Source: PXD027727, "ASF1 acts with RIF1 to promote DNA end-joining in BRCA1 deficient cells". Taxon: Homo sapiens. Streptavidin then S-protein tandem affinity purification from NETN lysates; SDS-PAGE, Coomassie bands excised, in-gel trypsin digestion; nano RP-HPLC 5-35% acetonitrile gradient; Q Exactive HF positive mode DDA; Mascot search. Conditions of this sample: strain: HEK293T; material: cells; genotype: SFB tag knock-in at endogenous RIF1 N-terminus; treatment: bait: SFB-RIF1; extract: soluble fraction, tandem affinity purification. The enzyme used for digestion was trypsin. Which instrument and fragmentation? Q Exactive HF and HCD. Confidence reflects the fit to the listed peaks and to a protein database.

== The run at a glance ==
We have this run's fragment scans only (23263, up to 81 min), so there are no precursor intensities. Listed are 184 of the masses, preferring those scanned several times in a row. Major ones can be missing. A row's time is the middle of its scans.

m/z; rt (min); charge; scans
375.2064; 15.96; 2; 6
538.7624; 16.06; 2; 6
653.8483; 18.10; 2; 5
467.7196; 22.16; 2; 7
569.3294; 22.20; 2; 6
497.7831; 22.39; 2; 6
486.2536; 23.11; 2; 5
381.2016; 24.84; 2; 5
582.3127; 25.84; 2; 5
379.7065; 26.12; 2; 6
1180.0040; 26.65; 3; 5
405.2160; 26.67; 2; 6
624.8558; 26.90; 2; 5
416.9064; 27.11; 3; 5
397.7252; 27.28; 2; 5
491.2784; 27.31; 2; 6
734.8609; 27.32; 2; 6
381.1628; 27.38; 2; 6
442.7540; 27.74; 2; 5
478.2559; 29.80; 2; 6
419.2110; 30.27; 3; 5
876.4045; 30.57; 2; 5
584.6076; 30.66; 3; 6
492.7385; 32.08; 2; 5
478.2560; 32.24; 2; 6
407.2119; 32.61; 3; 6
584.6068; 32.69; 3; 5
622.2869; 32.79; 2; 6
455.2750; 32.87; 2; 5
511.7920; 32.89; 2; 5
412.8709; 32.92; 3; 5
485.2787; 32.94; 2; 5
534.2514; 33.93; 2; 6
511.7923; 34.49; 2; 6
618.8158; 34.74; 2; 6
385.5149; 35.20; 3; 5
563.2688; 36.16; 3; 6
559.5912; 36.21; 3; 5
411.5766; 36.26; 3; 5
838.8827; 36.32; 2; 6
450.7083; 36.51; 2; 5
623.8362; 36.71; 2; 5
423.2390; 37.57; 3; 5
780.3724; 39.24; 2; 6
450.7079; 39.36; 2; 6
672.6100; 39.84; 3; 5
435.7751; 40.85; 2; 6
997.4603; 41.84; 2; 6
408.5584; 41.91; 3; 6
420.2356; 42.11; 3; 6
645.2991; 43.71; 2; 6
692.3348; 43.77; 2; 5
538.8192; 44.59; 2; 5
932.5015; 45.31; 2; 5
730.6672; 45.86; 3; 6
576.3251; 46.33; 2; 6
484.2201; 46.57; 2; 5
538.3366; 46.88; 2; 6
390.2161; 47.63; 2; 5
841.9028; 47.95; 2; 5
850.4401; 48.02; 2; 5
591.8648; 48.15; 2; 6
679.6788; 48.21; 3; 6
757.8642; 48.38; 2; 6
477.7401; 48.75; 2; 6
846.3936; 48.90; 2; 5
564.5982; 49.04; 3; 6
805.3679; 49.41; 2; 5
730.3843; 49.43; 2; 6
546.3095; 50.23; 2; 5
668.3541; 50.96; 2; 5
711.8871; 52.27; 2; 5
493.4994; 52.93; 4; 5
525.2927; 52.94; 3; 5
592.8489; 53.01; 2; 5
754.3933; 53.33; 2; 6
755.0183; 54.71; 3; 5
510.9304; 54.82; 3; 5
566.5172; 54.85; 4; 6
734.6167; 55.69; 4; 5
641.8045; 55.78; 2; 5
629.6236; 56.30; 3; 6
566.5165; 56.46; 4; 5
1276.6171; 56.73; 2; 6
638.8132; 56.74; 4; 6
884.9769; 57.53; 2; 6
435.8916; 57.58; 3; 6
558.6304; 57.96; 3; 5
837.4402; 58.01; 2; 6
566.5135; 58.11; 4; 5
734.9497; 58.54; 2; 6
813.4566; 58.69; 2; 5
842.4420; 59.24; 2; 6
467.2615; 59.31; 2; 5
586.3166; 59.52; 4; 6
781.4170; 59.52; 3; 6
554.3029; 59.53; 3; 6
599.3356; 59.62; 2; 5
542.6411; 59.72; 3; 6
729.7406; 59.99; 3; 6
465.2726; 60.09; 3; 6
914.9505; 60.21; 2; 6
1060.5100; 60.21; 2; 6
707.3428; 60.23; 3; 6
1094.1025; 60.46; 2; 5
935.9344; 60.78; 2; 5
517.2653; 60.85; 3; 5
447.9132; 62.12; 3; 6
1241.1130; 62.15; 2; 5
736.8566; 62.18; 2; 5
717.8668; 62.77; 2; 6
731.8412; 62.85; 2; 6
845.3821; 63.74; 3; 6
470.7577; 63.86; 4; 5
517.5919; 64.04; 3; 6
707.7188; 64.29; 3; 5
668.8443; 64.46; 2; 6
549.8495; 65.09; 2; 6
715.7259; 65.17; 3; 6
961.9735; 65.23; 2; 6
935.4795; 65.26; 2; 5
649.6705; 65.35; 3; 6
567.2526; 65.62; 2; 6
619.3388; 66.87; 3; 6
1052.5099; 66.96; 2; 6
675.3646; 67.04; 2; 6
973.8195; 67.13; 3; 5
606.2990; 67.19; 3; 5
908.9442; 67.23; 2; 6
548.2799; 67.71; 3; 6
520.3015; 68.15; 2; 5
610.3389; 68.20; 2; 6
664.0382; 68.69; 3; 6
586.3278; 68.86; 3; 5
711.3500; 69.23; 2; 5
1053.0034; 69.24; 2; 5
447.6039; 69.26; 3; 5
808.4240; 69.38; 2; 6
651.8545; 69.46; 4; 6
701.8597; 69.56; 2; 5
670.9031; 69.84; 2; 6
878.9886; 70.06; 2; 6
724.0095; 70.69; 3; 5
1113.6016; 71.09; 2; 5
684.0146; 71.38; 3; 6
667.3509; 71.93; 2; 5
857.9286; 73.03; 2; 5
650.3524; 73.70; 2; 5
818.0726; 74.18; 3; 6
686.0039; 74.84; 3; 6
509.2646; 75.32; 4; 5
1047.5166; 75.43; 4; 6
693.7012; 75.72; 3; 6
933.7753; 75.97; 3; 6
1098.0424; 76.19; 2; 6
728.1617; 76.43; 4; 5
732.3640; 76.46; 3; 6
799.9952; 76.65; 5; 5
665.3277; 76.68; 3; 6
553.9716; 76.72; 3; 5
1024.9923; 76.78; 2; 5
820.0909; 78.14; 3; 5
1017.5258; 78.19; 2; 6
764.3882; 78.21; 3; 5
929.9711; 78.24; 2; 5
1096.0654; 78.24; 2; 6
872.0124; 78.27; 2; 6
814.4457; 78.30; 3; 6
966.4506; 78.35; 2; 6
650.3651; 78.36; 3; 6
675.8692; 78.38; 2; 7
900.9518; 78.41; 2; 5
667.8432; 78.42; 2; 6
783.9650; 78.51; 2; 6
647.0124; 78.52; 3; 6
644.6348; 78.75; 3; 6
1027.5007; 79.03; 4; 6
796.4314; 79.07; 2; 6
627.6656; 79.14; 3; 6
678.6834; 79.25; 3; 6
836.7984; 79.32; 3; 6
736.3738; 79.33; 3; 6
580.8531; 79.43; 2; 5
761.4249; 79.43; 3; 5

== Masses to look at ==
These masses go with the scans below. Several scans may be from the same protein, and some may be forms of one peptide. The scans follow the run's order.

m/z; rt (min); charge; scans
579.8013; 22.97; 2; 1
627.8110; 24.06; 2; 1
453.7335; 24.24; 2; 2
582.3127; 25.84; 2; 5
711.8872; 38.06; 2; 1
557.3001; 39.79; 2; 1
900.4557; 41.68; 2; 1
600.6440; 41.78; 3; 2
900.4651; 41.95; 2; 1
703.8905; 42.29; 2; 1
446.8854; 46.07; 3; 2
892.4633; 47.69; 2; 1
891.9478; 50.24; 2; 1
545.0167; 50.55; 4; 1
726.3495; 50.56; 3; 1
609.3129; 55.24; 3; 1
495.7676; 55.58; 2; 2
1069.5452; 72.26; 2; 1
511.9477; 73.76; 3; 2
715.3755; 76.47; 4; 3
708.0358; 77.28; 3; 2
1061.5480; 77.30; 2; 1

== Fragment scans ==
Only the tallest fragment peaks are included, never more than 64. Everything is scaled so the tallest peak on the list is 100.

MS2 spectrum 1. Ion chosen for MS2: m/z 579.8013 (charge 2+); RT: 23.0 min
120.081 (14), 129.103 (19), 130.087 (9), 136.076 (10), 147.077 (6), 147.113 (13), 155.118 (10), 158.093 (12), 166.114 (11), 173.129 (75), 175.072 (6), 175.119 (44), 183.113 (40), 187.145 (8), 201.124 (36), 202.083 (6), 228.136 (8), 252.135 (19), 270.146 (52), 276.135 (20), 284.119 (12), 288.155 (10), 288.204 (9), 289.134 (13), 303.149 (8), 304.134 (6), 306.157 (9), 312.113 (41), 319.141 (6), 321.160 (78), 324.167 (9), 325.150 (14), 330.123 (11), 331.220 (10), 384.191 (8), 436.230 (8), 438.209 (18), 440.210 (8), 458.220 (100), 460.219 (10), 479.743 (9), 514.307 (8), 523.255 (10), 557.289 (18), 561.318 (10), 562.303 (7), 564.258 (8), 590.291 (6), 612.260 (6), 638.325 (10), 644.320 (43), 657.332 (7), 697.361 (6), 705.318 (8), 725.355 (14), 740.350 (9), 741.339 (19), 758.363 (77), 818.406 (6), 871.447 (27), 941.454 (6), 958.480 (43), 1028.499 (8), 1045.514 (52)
Sequences that fit:
1. ISSLNSVHC[+71.0371]K | very likely, 90%
From: Acetyl-CoA carboxylase 2 (ACACB, O00763)
Fragment annotation:
147.113 y1
321.160 y2
458.220 y3
557.289 y4
644.320 y5
758.363 y6
871.447 y7
436.230 y7++
958.480 y8
479.743 y8++
1045.514 y9
523.255 y9++
201.124 b2
288.155 b3
129.103 y1-H2O
130.087 y1-NH3
303.149 y2-H2O
304.134 y2-NH3
440.210 y3-H2O
740.350 y6-H2O
741.339 y6-NH3
941.454 y8-NH3
183.113 b2-H2O
270.146 b3-H2O
173.129 a2
147.077 SS-CO internal
175.072 SS internal
202.083 NS internal
228.136 LN internal
284.119 HC[+71.0371]-CO internal
306.157 SVH-H2O internal
312.113 HC[+71.0371] internal
324.167 SVH internal
438.209 NSVH internal

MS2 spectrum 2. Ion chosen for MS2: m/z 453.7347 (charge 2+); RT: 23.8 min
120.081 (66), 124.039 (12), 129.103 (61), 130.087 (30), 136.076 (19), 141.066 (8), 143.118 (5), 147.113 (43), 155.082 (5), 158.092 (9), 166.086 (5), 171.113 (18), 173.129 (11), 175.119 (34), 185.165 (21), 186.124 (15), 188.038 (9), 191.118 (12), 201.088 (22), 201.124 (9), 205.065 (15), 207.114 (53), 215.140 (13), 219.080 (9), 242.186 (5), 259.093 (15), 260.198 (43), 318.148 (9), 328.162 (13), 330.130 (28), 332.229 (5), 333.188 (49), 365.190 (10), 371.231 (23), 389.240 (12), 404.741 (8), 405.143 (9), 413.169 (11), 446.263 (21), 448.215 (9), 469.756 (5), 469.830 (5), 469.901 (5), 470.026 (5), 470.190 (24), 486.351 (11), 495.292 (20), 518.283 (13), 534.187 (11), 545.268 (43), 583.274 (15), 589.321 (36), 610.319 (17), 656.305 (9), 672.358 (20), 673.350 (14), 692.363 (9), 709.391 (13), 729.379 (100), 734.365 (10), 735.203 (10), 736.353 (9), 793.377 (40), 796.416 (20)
Sequences that fit:
1. IGM[+15.9949]AEEIK | near certain, 99%
From: Acetyl-CoA carboxylase 2 (ACACB, O00763)
Fragment annotation:
147.113 y1
260.198 y2
389.240 y3
518.283 y4
589.321 y5
736.353 y6
793.377 y7
171.113 b2
318.148 b3
129.103 y1-H2O
130.087 y1-NH3
242.186 y2-H2O
371.231 y3-H2O
672.358 y6-CH4SO
729.379 y7-CH4SO
583.274 b6-CH4SO
143.118 a2
330.130 AEE internal
405.143 GM[+15.9949]AE internal

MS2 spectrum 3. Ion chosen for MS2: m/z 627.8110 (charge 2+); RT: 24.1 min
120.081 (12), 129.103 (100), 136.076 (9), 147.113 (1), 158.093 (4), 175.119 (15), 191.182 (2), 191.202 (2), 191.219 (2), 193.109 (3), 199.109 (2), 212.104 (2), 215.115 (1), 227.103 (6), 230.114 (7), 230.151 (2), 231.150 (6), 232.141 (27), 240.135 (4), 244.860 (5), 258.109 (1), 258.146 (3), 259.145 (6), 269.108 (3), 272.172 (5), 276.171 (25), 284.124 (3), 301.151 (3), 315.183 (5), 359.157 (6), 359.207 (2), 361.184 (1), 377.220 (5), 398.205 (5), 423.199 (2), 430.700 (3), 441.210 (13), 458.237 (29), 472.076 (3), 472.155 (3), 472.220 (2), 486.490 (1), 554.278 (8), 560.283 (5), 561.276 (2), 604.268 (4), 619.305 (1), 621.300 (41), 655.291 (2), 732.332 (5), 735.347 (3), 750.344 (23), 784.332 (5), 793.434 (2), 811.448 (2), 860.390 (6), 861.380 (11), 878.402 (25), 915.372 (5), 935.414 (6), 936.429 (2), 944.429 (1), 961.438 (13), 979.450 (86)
Sequences that fit:
1. FKTQEYPEGR | near certain, 99%
From: Acetyl-CoA carboxylase 2 (ACACB, O00763)
Fragment annotation:
175.119 y1
232.141 y2
361.184 y3
458.237 y4
621.300 y5
750.344 y6
878.402 y7
979.450 y8
554.278 y9++
276.171 b2
377.220 b3
158.093 y1-NH3
215.115 y2-NH3
441.210 y4-NH3
604.268 y5-NH3
732.332 y6-H2O
860.390 y7-H2O
861.380 y7-NH3
430.700 y7-H2O++
961.438 y8-H2O
259.145 b2-NH3
359.207 b3-H2O
199.109 PE-CO internal
212.104 TQ-H2O internal
227.103 PE internal
230.114 TQ internal
230.151 KT internal
258.109 QE internal
284.124 PEG internal
359.157 TQE internal
120.081 Imm-F
136.076 Imm-Y

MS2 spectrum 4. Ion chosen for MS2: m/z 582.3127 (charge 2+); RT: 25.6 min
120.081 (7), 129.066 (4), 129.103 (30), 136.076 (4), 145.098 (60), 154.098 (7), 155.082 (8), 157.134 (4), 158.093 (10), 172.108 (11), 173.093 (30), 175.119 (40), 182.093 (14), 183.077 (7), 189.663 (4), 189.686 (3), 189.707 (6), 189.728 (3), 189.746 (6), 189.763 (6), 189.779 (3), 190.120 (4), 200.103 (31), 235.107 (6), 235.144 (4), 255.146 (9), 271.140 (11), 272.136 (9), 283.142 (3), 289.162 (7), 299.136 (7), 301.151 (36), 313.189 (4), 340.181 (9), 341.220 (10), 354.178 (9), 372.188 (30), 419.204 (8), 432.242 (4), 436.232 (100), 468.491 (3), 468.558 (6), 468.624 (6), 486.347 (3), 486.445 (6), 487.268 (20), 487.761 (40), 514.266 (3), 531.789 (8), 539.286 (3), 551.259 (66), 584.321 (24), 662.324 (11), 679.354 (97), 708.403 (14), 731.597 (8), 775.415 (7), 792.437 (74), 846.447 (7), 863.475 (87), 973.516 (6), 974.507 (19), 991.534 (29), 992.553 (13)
Sequences that fit: no confident match

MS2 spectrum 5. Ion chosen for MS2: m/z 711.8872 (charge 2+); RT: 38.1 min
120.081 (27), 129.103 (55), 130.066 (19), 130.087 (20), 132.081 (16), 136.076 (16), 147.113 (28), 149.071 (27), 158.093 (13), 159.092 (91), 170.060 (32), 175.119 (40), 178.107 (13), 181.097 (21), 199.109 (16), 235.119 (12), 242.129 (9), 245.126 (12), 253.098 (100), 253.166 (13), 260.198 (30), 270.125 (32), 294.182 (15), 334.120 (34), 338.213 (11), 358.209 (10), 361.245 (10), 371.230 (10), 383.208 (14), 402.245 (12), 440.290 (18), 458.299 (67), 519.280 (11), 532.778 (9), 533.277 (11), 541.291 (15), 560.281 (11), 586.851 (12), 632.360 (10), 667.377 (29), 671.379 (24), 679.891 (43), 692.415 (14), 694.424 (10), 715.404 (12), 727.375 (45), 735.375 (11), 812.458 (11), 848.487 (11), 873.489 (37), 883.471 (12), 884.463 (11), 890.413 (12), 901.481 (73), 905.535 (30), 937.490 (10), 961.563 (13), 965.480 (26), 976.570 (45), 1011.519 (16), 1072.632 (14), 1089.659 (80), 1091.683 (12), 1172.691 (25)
Sequences that fit:
1. WM[+15.9949]LAGRPHPTLK | near certain, 99%
From: Acetyl-CoA carboxylase 2 (ACACB, O00763)
Fragment annotation:
147.113 y1
260.198 y2
361.245 y3
458.299 y4
692.415 y6
905.535 y8
976.570 y9
1089.659 y10
334.120 b2
965.480 b8
129.103 y1-H2O
130.087 y1-NH3
440.290 y4-H2O
1072.632 y10-NH3
1172.691 y11-CH4SO
270.125 b2-CH4SO
383.208 b3-CH4SO
901.481 b8-CH4SO
937.490 a8
679.891 precursor-CH4SO++
159.092 Imm-W

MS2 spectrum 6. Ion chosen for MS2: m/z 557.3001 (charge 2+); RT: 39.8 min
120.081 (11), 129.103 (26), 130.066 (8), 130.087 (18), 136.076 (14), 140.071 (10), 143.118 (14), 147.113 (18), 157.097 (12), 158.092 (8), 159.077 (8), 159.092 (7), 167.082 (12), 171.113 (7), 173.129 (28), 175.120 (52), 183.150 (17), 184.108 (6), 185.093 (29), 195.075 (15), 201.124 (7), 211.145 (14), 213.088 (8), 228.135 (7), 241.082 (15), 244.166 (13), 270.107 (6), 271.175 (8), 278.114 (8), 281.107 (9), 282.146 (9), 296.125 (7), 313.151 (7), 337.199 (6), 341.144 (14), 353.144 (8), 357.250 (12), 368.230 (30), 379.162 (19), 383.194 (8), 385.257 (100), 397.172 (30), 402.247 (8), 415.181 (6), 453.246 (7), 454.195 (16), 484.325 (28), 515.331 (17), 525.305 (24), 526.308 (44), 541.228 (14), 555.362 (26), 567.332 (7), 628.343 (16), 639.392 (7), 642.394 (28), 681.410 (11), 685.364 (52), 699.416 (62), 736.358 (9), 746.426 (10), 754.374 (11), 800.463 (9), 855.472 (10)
Sequences that fit:
1. [-17.0265]-QTTTGSAVPIR | near certain, 99%
From: Acetyl-CoA carboxylase 2 (ACACB, O00763)
Fragment annotation:
175.120 y1
385.257 y3
484.325 y4
555.362 y5
642.394 y6
699.416 y7
800.463 y8
213.088 b2
415.181 b4
158.092 y1-NH3
271.175 y2-NH3
368.230 y3-NH3
681.410 y7-H2O
195.075 b2-H2O
296.125 b3-H2O
397.172 b4-H2O
454.195 b5-H2O
541.228 b6-H2O
185.093 a2
143.118 AV-CO internal
159.077 TG internal
171.113 AV internal
183.150 PI-CO internal
211.145 PI internal
Likely interfering peptide: EEGIGPENLR/2 at m/z 557.28, with y3 402.247, y5 628.343, y6 685.364, y8 855.472

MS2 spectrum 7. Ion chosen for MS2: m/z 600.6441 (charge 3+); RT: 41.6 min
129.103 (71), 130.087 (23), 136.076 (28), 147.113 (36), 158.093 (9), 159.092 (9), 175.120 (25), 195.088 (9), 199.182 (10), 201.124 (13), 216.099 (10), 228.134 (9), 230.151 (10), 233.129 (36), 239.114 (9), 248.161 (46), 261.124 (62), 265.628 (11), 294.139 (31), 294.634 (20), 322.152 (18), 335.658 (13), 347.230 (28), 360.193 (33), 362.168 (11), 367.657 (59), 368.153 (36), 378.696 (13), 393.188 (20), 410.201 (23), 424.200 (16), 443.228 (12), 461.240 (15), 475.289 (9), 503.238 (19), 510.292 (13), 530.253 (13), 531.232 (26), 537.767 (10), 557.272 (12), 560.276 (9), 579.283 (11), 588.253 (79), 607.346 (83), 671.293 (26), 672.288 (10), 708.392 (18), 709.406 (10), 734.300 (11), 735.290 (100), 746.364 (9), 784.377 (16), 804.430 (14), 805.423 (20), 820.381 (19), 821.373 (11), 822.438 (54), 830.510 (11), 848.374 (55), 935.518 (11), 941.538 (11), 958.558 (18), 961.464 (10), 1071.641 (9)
Sequences that fit:
1. QGPQHGM[+15.9949]LINTPYVTK | near certain, 99%
From: Acetyl-CoA carboxylase 2 (ACACB, O00763)
Fragment annotation:
147.113 y1
248.161 y2
347.230 y3
510.292 y4
607.346 y5
708.392 y6
822.438 y7
935.518 y8
129.103 y1-H2O
130.087 y1-NH3
230.151 y2-H2O
804.430 y7-H2O
393.188 b4-H2O
530.253 b5-H2O
531.232 b5-NH3
265.628 b5-H2O++
588.253 b6-NH3
294.139 b6-H2O++
294.634 b6-NH3++
734.300 b7-H2O
735.290 b7-NH3
367.657 b7-H2O++
848.374 b8-NH3
424.200 b8-H2O++
961.464 b9-NH3
537.767 b10-H2O++
158.093 a2
195.088 HG internal
201.124 VT internal
216.099 NT internal
228.134 IN internal
233.129 PY-CO internal
261.124 PY internal
360.193 PYV internal
461.240 TPYV internal
136.076 Imm-Y

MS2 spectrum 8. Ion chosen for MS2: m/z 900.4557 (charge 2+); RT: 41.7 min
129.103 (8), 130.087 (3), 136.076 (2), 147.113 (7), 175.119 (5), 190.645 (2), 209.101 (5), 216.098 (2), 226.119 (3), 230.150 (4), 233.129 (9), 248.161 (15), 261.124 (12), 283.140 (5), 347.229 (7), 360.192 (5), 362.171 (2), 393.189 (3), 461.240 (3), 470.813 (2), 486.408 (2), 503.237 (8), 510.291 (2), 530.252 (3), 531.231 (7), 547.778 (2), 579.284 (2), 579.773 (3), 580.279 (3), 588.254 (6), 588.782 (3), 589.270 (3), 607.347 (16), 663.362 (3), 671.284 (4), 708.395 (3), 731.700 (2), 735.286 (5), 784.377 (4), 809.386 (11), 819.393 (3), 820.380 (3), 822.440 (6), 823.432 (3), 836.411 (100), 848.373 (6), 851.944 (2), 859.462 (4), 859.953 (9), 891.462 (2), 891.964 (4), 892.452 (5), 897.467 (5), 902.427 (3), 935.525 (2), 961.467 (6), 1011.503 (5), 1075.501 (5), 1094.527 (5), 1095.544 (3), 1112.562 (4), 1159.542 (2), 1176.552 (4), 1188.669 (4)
Same neutral mass as scan 7, in a different charge state and at about the same time. Shared peaks include that scan's y1, y2, y3, y4, y5, y6, y7 and y8.
Sequences that fit:
1. QGPQHGM[+15.9949]LINTPYVTK | very likely, 90%
From: Acetyl-CoA carboxylase 2 (ACACB, O00763)
Fragment annotation:
147.113 y1
248.161 y2
347.229 y3
510.291 y4
607.347 y5
708.395 y6
822.440 y7
935.525 y8
283.140 b3
129.103 y1-H2O
130.087 y1-NH3
230.150 y2-H2O
1188.669 y11-CH4SO
393.189 b4-H2O
530.252 b5-H2O
531.231 b5-NH3
588.254 b6-NH3
735.286 b7-NH3
848.373 b8-NH3
961.467 b9-NH3
1075.501 b10-NH3
1176.552 b11-NH3
588.782 b11-NH3++
891.462 precursor-H2O++
360.192 PYV internal
362.171 TPY internal
461.240 TPYV internal
136.076 Imm-Y
891.964 precursor-H2O++ iso1

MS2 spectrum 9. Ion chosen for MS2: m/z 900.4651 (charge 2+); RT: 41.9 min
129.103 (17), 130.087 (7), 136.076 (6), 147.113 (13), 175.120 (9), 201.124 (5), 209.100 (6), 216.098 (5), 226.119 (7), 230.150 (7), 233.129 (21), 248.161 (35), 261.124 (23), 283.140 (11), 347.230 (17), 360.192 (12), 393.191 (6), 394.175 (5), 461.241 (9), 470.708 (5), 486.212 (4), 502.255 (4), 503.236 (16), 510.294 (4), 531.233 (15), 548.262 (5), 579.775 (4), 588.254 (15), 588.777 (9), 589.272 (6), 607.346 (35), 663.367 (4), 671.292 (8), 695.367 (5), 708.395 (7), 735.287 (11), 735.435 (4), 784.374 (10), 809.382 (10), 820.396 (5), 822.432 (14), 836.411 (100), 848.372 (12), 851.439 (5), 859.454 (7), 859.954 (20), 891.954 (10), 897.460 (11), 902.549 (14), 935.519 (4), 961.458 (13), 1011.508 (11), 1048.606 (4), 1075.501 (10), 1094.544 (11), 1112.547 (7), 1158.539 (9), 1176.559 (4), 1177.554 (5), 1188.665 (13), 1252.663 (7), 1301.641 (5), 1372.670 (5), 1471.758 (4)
The same neutral mass as scan 7, at another charge and at about the same time. The peaks in common include scan 7's y1, y2, y3, y4, y5, y6, y7 and y8.
Sequences that fit:
1. QGPQHGM[+15.9949]LINTPYVTK | near certain, 99%
From: Acetyl-CoA carboxylase 2 (ACACB, O00763)
Fragment annotation:
147.113 y1
248.161 y2
347.230 y3
510.294 y4
607.346 y5
708.395 y6
822.432 y7
935.519 y8
1048.606 y9
1252.663 y11
695.367 y12++
283.140 b3
548.262 b5
129.103 y1-H2O
130.087 y1-NH3
230.150 y2-H2O
1188.665 y11-CH4SO
663.367 y12-CH4SO++
393.191 b4-H2O
394.175 b4-NH3
531.233 b5-NH3
588.254 b6-NH3
735.287 b7-NH3
848.372 b8-NH3
961.458 b9-NH3
1075.501 b10-NH3
1176.559 b11-NH3
588.777 b11-NH3++
891.954 precursor-NH3++
201.124 VT internal
216.098 NT internal
226.119 PQ internal
233.129 PY-CO internal
261.124 PY internal
360.192 PYV internal
461.241 TPYV internal
136.076 Imm-Y
1177.554 b11-NH3 iso1

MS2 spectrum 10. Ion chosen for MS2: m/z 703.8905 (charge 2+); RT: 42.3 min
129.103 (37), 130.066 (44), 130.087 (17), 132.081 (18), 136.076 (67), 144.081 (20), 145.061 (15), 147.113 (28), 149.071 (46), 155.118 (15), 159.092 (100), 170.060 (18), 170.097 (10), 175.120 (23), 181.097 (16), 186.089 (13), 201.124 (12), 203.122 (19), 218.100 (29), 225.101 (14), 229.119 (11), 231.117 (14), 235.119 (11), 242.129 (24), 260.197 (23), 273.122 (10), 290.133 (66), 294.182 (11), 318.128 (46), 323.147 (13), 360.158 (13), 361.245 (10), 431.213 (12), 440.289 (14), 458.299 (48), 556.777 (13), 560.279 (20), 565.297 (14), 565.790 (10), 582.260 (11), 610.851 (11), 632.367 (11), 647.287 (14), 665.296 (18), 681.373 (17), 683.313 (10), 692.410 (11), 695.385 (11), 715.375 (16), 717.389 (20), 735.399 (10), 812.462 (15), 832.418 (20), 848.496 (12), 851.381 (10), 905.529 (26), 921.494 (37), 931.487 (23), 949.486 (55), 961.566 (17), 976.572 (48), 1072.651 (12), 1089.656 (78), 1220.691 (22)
Relative to scan 5, the neutral mass is about 15.99 Da lighter. Recurring here: that scan's y1, y2, y3, y4, y6, y8, y9 and y10. Moved by the same mass: that scan's b2 to 318.128, b8 to 949.486.
Sequences that fit:
1. WMLAGRPHPTLK | near certain, 99%
From: Acetyl-CoA carboxylase 2 (ACACB, O00763)
Fragment annotation:
147.113 y1
260.197 y2
361.245 y3
458.299 y4
692.410 y6
905.529 y8
976.572 y9
1089.656 y10
1220.691 y11
610.851 y11++
318.128 b2
431.213 b3
715.375 b6
949.486 b8
129.103 y1-H2O
130.087 y1-NH3
440.289 y4-H2O
565.297 b10-H2O++
565.790 b10-NH3++
290.133 a2
921.494 a8
695.385 precursor-NH3++
235.119 PH internal
159.092 Imm-W

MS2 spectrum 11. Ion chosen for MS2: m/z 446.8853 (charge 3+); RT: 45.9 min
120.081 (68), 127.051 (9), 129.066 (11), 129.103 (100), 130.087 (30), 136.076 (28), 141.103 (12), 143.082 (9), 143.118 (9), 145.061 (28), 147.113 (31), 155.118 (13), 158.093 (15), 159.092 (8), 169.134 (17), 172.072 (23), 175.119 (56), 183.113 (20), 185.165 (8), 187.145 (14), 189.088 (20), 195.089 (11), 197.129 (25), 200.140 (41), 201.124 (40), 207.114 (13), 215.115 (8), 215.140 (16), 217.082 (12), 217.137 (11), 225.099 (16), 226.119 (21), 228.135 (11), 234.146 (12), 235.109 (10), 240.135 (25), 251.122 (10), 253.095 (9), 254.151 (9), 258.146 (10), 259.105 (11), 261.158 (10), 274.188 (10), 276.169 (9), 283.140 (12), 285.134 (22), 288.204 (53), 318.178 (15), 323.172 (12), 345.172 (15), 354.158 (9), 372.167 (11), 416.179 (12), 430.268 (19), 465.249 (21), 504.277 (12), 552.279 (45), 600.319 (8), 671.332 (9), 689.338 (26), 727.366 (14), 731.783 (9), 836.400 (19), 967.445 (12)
Sequences that fit:
1. SGNIMFHSFGNK | very likely, 90%
From: Acetyl-CoA carboxylase 2 (ACACB, O00763)
Fragment annotation:
147.113 y1
261.158 y2
318.178 y3
465.249 y4
552.279 y5
689.338 y6
345.172 y6++
836.400 y7
967.445 y8
145.061 b2
259.105 b3
129.103 y1-H2O
130.087 y1-NH3
671.332 y6-H2O
127.051 b2-H2O
354.158 FHS-H2O internal
372.167 FHS internal
416.179 MFH internal
120.081 Imm-F

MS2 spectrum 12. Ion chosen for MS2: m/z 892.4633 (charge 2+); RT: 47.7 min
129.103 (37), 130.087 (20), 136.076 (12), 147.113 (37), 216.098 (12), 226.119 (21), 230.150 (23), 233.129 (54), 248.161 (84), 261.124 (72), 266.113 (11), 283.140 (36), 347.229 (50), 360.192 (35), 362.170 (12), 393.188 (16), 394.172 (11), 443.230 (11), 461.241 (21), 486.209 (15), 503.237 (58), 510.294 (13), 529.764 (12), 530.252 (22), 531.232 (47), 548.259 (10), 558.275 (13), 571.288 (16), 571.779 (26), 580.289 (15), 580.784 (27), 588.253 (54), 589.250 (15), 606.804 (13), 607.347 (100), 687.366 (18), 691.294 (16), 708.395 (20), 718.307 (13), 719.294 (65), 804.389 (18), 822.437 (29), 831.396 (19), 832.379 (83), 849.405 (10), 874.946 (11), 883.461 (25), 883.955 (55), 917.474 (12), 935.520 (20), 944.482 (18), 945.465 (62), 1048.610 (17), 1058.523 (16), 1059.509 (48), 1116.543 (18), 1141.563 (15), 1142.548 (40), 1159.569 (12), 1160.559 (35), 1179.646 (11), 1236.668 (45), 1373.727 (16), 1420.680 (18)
Relative to scan 8, this peptide measures about 15.98 Da lighter. Shared peaks include scan 8's y1, y2, y3, y4, y5, y6, y7 and y8.
Sequences that fit:
1. QGPQHGMLINTPYVTK | near certain, 99%
From: Acetyl-CoA carboxylase 2 (ACACB, O00763)
Fragment annotation:
147.113 y1
248.161 y2
347.229 y3
510.294 y4
607.347 y5
708.395 y6
822.437 y7
935.520 y8
1048.610 y9
1179.646 y10
1236.668 y11
1373.727 y12
687.366 y12++
283.140 b3
548.259 b5
849.405 b8
129.103 y1-H2O
130.087 y1-NH3
230.150 y2-H2O
266.113 b3-NH3
393.188 b4-H2O
394.172 b4-NH3
530.252 b5-H2O
531.232 b5-NH3
588.253 b6-NH3
718.307 b7-H2O
719.294 b7-NH3
831.396 b8-H2O
832.379 b8-NH3
944.482 b9-H2O
945.465 b9-NH3
1058.523 b10-H2O
1059.509 b10-NH3
529.764 b10-H2O++
1159.569 b11-H2O
1160.559 b11-NH3
580.289 b11-H2O++
580.784 b11-NH3++
1420.680 b13-NH3
883.461 precursor-H2O++
883.955 precursor-NH3++
216.098 NT internal
226.119 PQ internal
233.129 PY-CO internal
261.124 PY internal
360.192 PYV internal
362.170 TPY internal
461.241 TPYV internal
136.076 Imm-Y

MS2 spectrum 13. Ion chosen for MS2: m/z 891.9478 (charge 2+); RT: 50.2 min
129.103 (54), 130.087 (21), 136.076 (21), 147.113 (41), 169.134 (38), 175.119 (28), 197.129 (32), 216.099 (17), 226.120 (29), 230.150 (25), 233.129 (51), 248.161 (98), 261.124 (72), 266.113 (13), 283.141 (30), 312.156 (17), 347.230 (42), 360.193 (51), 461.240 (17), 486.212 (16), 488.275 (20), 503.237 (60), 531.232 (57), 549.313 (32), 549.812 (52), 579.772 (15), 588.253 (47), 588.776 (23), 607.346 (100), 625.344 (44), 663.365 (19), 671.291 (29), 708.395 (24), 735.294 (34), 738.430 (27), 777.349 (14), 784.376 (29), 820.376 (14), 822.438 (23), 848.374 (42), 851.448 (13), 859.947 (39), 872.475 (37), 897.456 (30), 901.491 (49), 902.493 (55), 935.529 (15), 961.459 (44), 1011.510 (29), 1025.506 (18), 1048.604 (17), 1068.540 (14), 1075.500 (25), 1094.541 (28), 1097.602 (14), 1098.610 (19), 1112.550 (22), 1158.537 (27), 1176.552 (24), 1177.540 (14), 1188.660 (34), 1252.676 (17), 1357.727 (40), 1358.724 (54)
Against scan 8, the neutral mass is about 17.02 Da lighter. The peaks in common include that scan's y1, y2, y3, y5, y6, y7 and y8.
Sequences that fit:
1. [-17.0265]-QGPQHGM[+15.9949]LINTPYVTK | near certain, 99%
From: Acetyl-CoA carboxylase 2 (ACACB, O00763)
Fragment annotation:
147.113 y1
248.161 y2
347.230 y3
607.346 y5
708.395 y6
822.438 y7
935.529 y8
1048.604 y9
266.113 b3
531.232 b5
588.253 b6
735.294 b7
848.374 b8
961.459 b9
1075.500 b10
1176.552 b11
588.776 b11++
129.103 y1-H2O
130.087 y1-NH3
230.150 y2-H2O
1188.660 y11-CH4SO
671.291 b7-CH4SO
784.376 b8-CH4SO
897.456 b9-CH4SO
1011.510 b10-CH4SO
1112.550 b11-CH4SO
1158.537 b11-H2O
579.772 b11-H2O++
503.237 a5
820.376 a8
859.947 precursor-CH4SO++
283.141 GPQ internal
360.193 PYV internal
461.240 TPYV internal
136.076 Imm-Y

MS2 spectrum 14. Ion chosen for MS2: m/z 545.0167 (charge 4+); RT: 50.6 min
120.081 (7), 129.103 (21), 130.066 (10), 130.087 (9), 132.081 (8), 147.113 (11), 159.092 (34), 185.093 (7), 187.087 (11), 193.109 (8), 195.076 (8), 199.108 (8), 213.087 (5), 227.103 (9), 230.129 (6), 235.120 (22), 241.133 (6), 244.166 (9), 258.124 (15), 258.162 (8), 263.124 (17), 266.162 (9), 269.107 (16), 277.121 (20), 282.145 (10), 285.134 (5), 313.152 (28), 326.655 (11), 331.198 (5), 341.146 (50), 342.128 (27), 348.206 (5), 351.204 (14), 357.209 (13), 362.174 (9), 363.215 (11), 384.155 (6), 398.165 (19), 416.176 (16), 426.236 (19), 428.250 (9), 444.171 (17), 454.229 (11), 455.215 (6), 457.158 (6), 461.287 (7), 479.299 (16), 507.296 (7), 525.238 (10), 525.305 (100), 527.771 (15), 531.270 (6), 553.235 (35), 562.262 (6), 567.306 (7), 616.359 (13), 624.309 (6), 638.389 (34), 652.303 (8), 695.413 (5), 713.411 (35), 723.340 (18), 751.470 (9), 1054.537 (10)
Sequences that fit:
1. HMFHVAWVDPEDPHKGFK | near certain, 99%
From: Acetyl-CoA carboxylase 2 (ACACB, O00763)
Fragment annotation:
147.113 y1
351.204 y3
479.299 y4
616.359 y5
713.411 y6
357.209 y6++
1054.537 y9
527.771 y9++
269.107 b2
416.176 b3
553.235 b4
277.121 b4++
652.303 b5
326.655 b5++
723.340 b6
362.174 b6++
455.215 b7++
562.262 b9++
129.103 y1-H2O
130.087 y1-NH3
461.287 y4-H2O
398.165 b3-H2O
525.238 a4
624.309 a5
342.128 DPE internal
363.215 PHK internal
457.158 DPED internal
567.306 PHKGF internal
120.081 Imm-F
159.092 Imm-W

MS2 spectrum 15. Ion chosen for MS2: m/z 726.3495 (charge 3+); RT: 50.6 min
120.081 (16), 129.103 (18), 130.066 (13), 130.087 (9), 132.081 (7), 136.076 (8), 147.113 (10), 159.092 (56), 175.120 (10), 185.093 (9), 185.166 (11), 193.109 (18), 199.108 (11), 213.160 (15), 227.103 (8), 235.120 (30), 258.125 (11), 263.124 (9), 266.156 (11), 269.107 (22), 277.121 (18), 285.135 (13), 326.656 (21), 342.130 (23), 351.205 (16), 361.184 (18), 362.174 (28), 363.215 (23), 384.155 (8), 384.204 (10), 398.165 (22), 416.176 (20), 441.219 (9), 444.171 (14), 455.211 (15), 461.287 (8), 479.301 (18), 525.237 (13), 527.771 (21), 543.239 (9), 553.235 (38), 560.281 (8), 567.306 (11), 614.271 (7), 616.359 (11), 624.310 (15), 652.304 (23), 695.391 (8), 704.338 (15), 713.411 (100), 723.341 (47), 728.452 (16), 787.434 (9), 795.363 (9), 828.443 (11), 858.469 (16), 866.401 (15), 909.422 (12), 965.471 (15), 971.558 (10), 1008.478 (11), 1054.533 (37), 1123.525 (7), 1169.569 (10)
The same neutral mass as scan 14, at another charge and at about the same time. Shared peaks include scan 14's b7++, y1, y3, y4, y5, y6, y9 and y9++.
Sequences that fit:
1. HMFHVAWVDPEDPHKGFK | near certain, 99%
From: Acetyl-CoA carboxylase 2 (ACACB, O00763)
Fragment annotation:
147.113 y1
351.205 y3
479.301 y4
616.359 y5
713.411 y6
828.443 y7
1054.533 y9
527.771 y9++
1169.569 y10
269.107 b2
416.176 b3
553.235 b4
277.121 b4++
652.304 b5
326.656 b5++
723.341 b6
362.174 b6++
909.422 b7
455.211 b7++
1123.525 b9
129.103 y1-H2O
130.087 y1-NH3
461.287 y4-H2O
398.165 b3-H2O
525.237 a4
624.310 a5
199.108 PE-CO internal
227.103 PE internal
235.120 PH internal
258.125 AW internal
285.135 FH internal
342.130 DPE internal
363.215 PHK internal
384.204 FHV internal
567.306 PHKGF internal
704.338 PEDPHK internal
120.081 Imm-F
159.092 Imm-W

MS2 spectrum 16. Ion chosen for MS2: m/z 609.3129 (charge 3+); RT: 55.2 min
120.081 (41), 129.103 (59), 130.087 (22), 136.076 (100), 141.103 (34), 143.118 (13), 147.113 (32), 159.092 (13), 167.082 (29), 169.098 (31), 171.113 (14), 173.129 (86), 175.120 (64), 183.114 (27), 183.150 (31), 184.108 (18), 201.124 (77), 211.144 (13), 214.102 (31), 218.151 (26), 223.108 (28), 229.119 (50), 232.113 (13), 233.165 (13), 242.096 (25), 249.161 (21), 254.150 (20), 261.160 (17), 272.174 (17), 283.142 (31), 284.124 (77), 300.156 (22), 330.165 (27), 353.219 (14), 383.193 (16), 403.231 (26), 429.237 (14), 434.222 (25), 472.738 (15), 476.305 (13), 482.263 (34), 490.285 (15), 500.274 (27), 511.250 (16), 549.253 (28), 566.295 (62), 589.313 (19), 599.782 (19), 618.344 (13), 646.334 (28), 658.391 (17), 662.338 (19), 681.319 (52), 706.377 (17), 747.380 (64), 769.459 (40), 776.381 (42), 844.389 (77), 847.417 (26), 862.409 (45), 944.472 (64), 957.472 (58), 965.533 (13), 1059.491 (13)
Sequences that fit:
1. TVEVAVPADPANLDSEAK | near certain, 99%
From: Acetyl-CoA carboxylase 2 (ACACB, O00763)
Fragment annotation:
147.113 y1
218.151 y2
434.222 y4
549.253 y5
662.338 y6
776.381 y7
847.417 y8
944.472 y9
472.738 y9++
1059.491 y10
201.124 b2
330.165 b3
429.237 b4
500.274 b5
129.103 y1-H2O
130.087 y1-NH3
183.114 b2-H2O
482.263 b5-H2O
173.129 a2
283.142 PAN internal
284.124 PAD internal
300.156 EVA internal
383.193 VPAD internal
511.250 PANLD internal

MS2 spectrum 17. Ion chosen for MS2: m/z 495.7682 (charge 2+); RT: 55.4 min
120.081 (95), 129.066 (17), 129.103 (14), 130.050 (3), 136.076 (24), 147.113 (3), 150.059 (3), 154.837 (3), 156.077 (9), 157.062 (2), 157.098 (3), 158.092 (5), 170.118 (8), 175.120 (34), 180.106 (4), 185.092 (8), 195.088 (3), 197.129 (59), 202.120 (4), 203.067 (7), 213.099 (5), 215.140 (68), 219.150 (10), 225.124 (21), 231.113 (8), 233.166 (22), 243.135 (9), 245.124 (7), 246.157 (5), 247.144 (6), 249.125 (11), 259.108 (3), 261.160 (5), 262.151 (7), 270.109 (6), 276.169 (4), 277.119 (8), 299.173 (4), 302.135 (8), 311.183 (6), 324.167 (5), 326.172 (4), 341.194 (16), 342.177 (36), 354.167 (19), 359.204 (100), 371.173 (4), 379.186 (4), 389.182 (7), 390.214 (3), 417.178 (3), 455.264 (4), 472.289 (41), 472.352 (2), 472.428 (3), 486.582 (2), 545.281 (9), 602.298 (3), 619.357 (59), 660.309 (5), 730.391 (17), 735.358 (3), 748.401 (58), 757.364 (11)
Sequences that fit:
1. EIEFLPSR | near certain, 99%
From: Acetyl-CoA carboxylase 2 (ACACB, O00763)
Fragment annotation:
175.120 y1
262.151 y2
359.204 y3
472.289 y4
619.357 y5
748.401 y6
243.135 b2
158.092 y1-NH3
245.124 y2-NH3
341.194 y3-H2O
342.177 y3-NH3
455.264 y4-NH3
730.391 y6-H2O
225.124 b2-H2O
354.167 b3-H2O
215.140 a2
157.098 PS-CO internal
185.092 PS internal
233.166 FL-CO internal
249.125 EF-CO internal
259.108 EF-H2O internal
261.160 FL internal
277.119 EF internal
120.081 Imm-F

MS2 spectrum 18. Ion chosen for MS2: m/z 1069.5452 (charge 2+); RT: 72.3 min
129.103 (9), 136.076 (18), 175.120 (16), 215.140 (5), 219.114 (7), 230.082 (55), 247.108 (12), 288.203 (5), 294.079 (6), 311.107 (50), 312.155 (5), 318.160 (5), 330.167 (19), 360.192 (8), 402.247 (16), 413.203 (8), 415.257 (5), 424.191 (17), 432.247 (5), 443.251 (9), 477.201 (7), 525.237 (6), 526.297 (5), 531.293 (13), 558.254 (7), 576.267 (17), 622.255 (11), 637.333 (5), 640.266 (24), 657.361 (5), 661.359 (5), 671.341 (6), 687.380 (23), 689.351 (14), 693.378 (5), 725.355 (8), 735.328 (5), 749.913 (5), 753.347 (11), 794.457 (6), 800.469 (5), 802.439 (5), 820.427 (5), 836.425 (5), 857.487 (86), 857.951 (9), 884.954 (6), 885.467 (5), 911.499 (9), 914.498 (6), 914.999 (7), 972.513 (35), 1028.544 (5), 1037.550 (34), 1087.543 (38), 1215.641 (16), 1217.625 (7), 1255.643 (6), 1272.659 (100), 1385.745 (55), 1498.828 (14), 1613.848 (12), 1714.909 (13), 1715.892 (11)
Sequences that fit:
1. YM[+15.9949]ITDIIGKDDGLGVENLR | near certain, 99%
From: Acetyl-CoA carboxylase 2 (ACACB, O00763)
Fragment annotation:
175.120 y1
288.203 y2
402.247 y3
531.293 y4
687.380 y6
800.469 y7
857.487 y8
972.513 y9
1087.543 y10
1215.641 y11
1272.659 y12
1385.745 y13
693.378 y13++
1498.828 y14
749.913 y14++
1613.848 y15
1714.909 y16
857.951 y16++
914.498 y17++
311.107 b2
424.191 b3
525.237 b4
640.266 b5
753.347 b6
1255.643 y12-NH3
247.108 b2-CH4SO
360.192 b3-CH4SO
576.267 b5-CH4SO
622.255 b5-H2O
689.351 b6-CH4SO
802.439 b7-CH4SO
725.355 a6
1037.550 precursor-CH4SO++
215.140 IT internal
312.155 ITD-H2O internal
330.167 ITD internal
443.251 ITDI internal
477.201 M[+15.9949]ITD internal
136.076 Imm-Y
914.999 y17++ iso1

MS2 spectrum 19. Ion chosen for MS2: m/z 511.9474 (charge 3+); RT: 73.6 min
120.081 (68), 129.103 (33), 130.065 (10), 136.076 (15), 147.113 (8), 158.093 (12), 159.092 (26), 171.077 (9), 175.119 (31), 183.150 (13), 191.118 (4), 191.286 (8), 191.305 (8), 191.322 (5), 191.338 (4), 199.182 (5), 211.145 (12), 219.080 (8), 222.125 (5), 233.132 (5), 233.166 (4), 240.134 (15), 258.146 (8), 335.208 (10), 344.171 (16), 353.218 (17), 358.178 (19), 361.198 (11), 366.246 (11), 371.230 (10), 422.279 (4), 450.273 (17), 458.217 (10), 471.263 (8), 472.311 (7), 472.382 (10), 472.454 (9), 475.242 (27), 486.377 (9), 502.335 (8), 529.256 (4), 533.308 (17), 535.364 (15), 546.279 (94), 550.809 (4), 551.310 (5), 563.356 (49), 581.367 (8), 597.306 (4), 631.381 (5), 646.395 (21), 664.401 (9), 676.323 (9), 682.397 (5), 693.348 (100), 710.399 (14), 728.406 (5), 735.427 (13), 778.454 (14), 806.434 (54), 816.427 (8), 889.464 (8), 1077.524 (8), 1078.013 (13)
Sequences that fit:
1. EKLPLM[+15.9949]IFANWR | near certain, 99%
From: Acetyl-CoA carboxylase 2 (ACACB, O00763)
Fragment annotation:
175.119 y1
361.198 y2
475.242 y3
546.279 y4
693.348 y5
806.434 y6
258.146 b2
371.230 b3
581.367 b5
728.406 b6
158.093 y1-NH3
344.171 y2-NH3
458.217 y3-NH3
529.256 y4-NH3
676.323 y5-NH3
889.464 y7-CH4SO
240.134 b2-H2O
353.218 b3-H2O
450.273 b4-H2O
563.356 b5-H2O
664.401 b6-CH4SO
710.399 b6-H2O
183.150 LP-CO internal
211.145 LP internal
358.178 PLM[+15.9949] internal
471.263 LPLM[+15.9949] internal
120.081 Imm-F
159.092 Imm-W

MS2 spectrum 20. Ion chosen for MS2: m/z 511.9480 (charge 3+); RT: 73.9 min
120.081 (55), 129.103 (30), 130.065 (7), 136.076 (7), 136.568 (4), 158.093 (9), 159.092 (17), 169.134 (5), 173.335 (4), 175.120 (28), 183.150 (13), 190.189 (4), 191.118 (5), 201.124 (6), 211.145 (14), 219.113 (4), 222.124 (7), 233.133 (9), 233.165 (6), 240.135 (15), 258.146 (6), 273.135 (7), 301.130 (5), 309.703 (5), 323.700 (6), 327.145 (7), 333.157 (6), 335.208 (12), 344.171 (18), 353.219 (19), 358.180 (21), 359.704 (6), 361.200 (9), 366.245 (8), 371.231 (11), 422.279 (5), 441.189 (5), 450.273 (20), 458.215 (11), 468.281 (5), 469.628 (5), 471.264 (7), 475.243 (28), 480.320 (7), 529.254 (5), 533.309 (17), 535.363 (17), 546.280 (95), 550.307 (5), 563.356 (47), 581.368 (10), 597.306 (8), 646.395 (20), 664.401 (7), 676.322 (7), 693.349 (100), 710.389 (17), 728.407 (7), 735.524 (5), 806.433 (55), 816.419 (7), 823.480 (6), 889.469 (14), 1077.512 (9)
The same precursor as scan 19 and at about the same time. Recurring here: scan 19's b5, b6, y1, y2, y3, y4, y5 and y6.
Sequences that fit:
1. EKLPLM[+15.9949]IFANWR | near certain, 99%
From: Acetyl-CoA carboxylase 2 (ACACB, O00763)
Fragment annotation:
175.120 y1
361.200 y2
475.243 y3
546.280 y4
693.349 y5
806.433 y6
258.146 b2
371.231 b3
468.281 b4
581.368 b5
728.407 b6
158.093 y1-NH3
344.171 y2-NH3
458.215 y3-NH3
529.254 y4-NH3
676.322 y5-NH3
889.469 y7-CH4SO
240.135 b2-H2O
353.219 b3-H2O
450.273 b4-H2O
563.356 b5-H2O
664.401 b6-CH4SO
710.389 b6-H2O
823.480 b7-H2O
183.150 LP-CO internal
191.118 FA-CO internal
211.145 LP internal
219.113 FA internal
273.135 NW-CO internal
301.130 NW internal
333.157 FAN internal
358.180 PLM[+15.9949] internal
471.264 LPLM[+15.9949] internal
120.081 Imm-F
159.092 Imm-W

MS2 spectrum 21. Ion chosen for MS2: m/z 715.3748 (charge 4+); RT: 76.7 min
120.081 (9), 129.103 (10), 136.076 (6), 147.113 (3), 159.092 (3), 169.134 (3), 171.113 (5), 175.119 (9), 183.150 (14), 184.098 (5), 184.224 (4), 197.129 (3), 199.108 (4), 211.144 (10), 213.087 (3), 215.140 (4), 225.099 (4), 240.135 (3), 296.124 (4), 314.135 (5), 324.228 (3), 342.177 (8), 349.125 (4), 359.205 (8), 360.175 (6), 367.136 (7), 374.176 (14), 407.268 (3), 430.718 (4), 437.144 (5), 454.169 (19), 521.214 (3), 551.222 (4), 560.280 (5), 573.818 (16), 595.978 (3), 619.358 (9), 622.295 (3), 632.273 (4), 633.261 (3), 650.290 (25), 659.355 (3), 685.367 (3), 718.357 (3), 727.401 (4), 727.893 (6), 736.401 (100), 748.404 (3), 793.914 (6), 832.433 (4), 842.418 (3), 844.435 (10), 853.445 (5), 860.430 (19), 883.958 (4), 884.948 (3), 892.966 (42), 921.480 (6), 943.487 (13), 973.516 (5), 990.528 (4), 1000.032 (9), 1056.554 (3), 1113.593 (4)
Compared with scan 17, the neutral mass is about 1867.95 Da heavier. Shared peaks include scan 17's y1, y3, y5 and y6.
Sequences that fit:
1. DNHSPVPIITPTDPIDREIEFLPSR | near certain, 99%
From: Acetyl-CoA carboxylase 2 (ACACB, O00763)
Fragment annotation:
175.119 y1
359.205 y3
619.358 y5
748.404 y6
990.528 y8
573.818 y9++
736.401 y12++
793.914 y13++
844.435 y14++
892.966 y15++
943.487 y16++
1000.032 y17++
367.136 b3
454.169 b4
551.222 b5
650.290 b6
374.176 b7++
860.430 b8
430.718 b8++
973.516 b9
342.177 y3-NH3
727.401 y12-H2O++
727.893 y12-NH3++
883.958 y15-H2O++
349.125 b3-H2O
437.144 b4-NH3
633.261 b6-NH3
842.418 b8-H2O
622.295 a6
832.433 a8
169.134 PV-CO internal
171.113 TP-CO internal
183.150 PI-CO internal
197.129 PV internal
199.108 TP internal
211.144 PI internal
213.087 DP internal
215.140 IT internal
225.099 HS internal
296.124 PTD-H2O internal
314.135 PTD internal
324.228 PII internal
407.268 PVPI internal
120.081 Imm-F

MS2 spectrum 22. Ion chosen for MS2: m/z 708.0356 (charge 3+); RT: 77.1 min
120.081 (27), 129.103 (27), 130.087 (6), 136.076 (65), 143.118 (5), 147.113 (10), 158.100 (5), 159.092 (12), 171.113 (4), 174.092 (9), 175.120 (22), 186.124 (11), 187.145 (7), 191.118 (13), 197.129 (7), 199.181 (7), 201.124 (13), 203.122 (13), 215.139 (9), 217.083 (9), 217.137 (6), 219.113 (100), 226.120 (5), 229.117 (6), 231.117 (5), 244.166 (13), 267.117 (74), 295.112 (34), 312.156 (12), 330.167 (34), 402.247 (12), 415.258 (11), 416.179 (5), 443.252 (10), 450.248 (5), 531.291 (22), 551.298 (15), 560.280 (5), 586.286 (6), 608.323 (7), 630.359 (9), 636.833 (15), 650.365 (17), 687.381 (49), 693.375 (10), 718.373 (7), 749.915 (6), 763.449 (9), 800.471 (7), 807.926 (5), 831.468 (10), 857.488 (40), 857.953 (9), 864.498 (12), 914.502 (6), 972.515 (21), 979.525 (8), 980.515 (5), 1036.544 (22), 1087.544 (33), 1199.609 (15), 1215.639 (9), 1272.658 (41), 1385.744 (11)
Relative to scan 18, this peptide measures about 15.99 Da lighter. Recurring here: that scan's y10, y11, y12, y13, y13++, y14++, y16++ and y17++. Moved by the same mass: that scan's b2 to 295.112.
Sequences that fit:
1. YMITDIIGKDDGLGVENLR | near certain, 99%
From: Acetyl-CoA carboxylase 2 (ACACB, O00763)
Fragment annotation:
175.120 y1
402.247 y3
531.291 y4
630.359 y5
687.381 y6
800.471 y7
857.488 y8
972.515 y9
1087.544 y10
1215.639 y11
608.323 y11++
1272.658 y12
636.833 y12++
1385.744 y13
693.375 y13++
749.915 y14++
857.953 y16++
914.502 y17++
295.112 b2
267.117 a2
143.118 IG-CO internal
171.113 IG internal
186.124 GK internal
187.145 IT-CO internal
197.129 IT-H2O internal
201.124 DI-CO internal
215.139 IT internal
217.083 TD internal
229.117 DI internal
312.156 ITD-H2O internal
330.167 ITD internal
416.179 GKDD internal
443.252 ITDI internal
136.076 Imm-Y

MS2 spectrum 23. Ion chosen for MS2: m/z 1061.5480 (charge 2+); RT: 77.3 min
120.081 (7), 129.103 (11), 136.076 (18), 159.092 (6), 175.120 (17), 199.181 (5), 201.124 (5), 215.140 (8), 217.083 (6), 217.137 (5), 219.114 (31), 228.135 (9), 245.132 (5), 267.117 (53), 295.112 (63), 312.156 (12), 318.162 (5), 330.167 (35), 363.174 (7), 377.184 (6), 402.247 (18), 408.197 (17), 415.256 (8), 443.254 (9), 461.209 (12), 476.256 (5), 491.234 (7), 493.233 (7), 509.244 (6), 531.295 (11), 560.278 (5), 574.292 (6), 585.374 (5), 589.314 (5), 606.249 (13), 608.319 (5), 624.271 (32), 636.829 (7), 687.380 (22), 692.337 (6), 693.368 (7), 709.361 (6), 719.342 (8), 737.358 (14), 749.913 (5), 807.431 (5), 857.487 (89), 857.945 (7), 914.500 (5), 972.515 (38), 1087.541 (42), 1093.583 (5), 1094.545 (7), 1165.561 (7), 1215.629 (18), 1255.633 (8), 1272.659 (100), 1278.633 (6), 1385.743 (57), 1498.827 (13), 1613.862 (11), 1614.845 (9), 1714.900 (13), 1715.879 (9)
The same neutral mass as scan 22, in a different charge state and at about the same time. The peaks in common include that scan's y11, y11++, y12, y12++, y13, y13++, y14++ and y17++.
Sequences that fit:
1. YMITDIIGKDDGLGVENLR | near certain, 99%
From: Acetyl-CoA carboxylase 2 (ACACB, O00763)
Fragment annotation:
175.120 y1
402.247 y3
531.295 y4
687.380 y6
857.487 y8
972.515 y9
1087.541 y10
1215.629 y11
608.319 y11++
1272.659 y12
636.829 y12++
1385.743 y13
693.368 y13++
1498.827 y14
749.913 y14++
1613.862 y15
807.431 y15++
1714.900 y16
914.500 y17++
295.112 b2
408.197 b3
509.244 b4
624.271 b5
737.358 b6
1255.633 y12-NH3
491.234 b4-H2O
719.342 b6-H2O
709.361 b13-H2O++
267.117 a2
215.140 IT internal
217.083 TD internal
217.137 MI-CO internal
228.135 NL internal
245.132 MI internal
312.156 ITD-H2O internal
330.167 ITD internal
443.254 ITDI internal
461.209 MITD internal
136.076 Imm-Y

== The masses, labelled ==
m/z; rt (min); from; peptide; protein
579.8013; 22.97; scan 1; ISSLNSVHC[+71.0371]K; ACACB
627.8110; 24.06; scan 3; FKTQEYPEGR; ACACB
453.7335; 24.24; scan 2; IGM[+15.9949]AEEIK; ACACB
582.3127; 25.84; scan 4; not assigned; -
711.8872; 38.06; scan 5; WM[+15.9949]LAGRPHPTLK; ACACB
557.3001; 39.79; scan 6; [-17.0265]-QTTTGSAVPIR; ACACB
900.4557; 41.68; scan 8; QGPQHGM[+15.9949]LINTPYVTK; ACACB
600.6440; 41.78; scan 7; QGPQHGM[+15.9949]LINTPYVTK; ACACB
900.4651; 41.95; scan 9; QGPQHGM[+15.9949]LINTPYVTK; ACACB
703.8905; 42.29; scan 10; WMLAGRPHPTLK; ACACB
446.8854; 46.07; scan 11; SGNIMFHSFGNK; ACACB
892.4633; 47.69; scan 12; QGPQHGMLINTPYVTK; ACACB
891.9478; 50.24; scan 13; [-17.0265]-QGPQHGM[+15.9949]LINTPYVTK; ACACB
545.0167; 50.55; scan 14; HMFHVAWVDPEDPHKGFK; ACACB
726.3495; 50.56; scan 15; HMFHVAWVDPEDPHKGFK; ACACB
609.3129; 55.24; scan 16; TVEVAVPADPANLDSEAK; ACACB
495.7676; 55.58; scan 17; EIEFLPSR; ACACB
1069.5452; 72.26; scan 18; YM[+15.9949]ITDIIGKDDGLGVENLR; ACACB
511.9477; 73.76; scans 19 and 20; EKLPLM[+15.9949]IFANWR; ACACB
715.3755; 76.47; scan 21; DNHSPVPIITPTDPIDREIEFLPSR; ACACB
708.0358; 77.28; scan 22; YMITDIIGKDDGLGVENLR; ACACB
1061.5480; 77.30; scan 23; YMITDIIGKDDGLGVENLR; ACACB

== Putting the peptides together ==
- Scans 1, 2, 3, 5, 6, 7, 8, 9, 10, 11, 12, 13, 14, 15, 16, 17, 18, 19, 20, 21, 22 and 23: 13 peptides of Acetyl-CoA carboxylase 2 (ACACB, O00763). These scans cover residues 1638-1648, 1672-1699, 1777-1786, 1835-1860, 1872-1881, 1891-1909, 2016-2040, 2047-2058, 2103-2120 and 2147-2158 of its 2458 residues.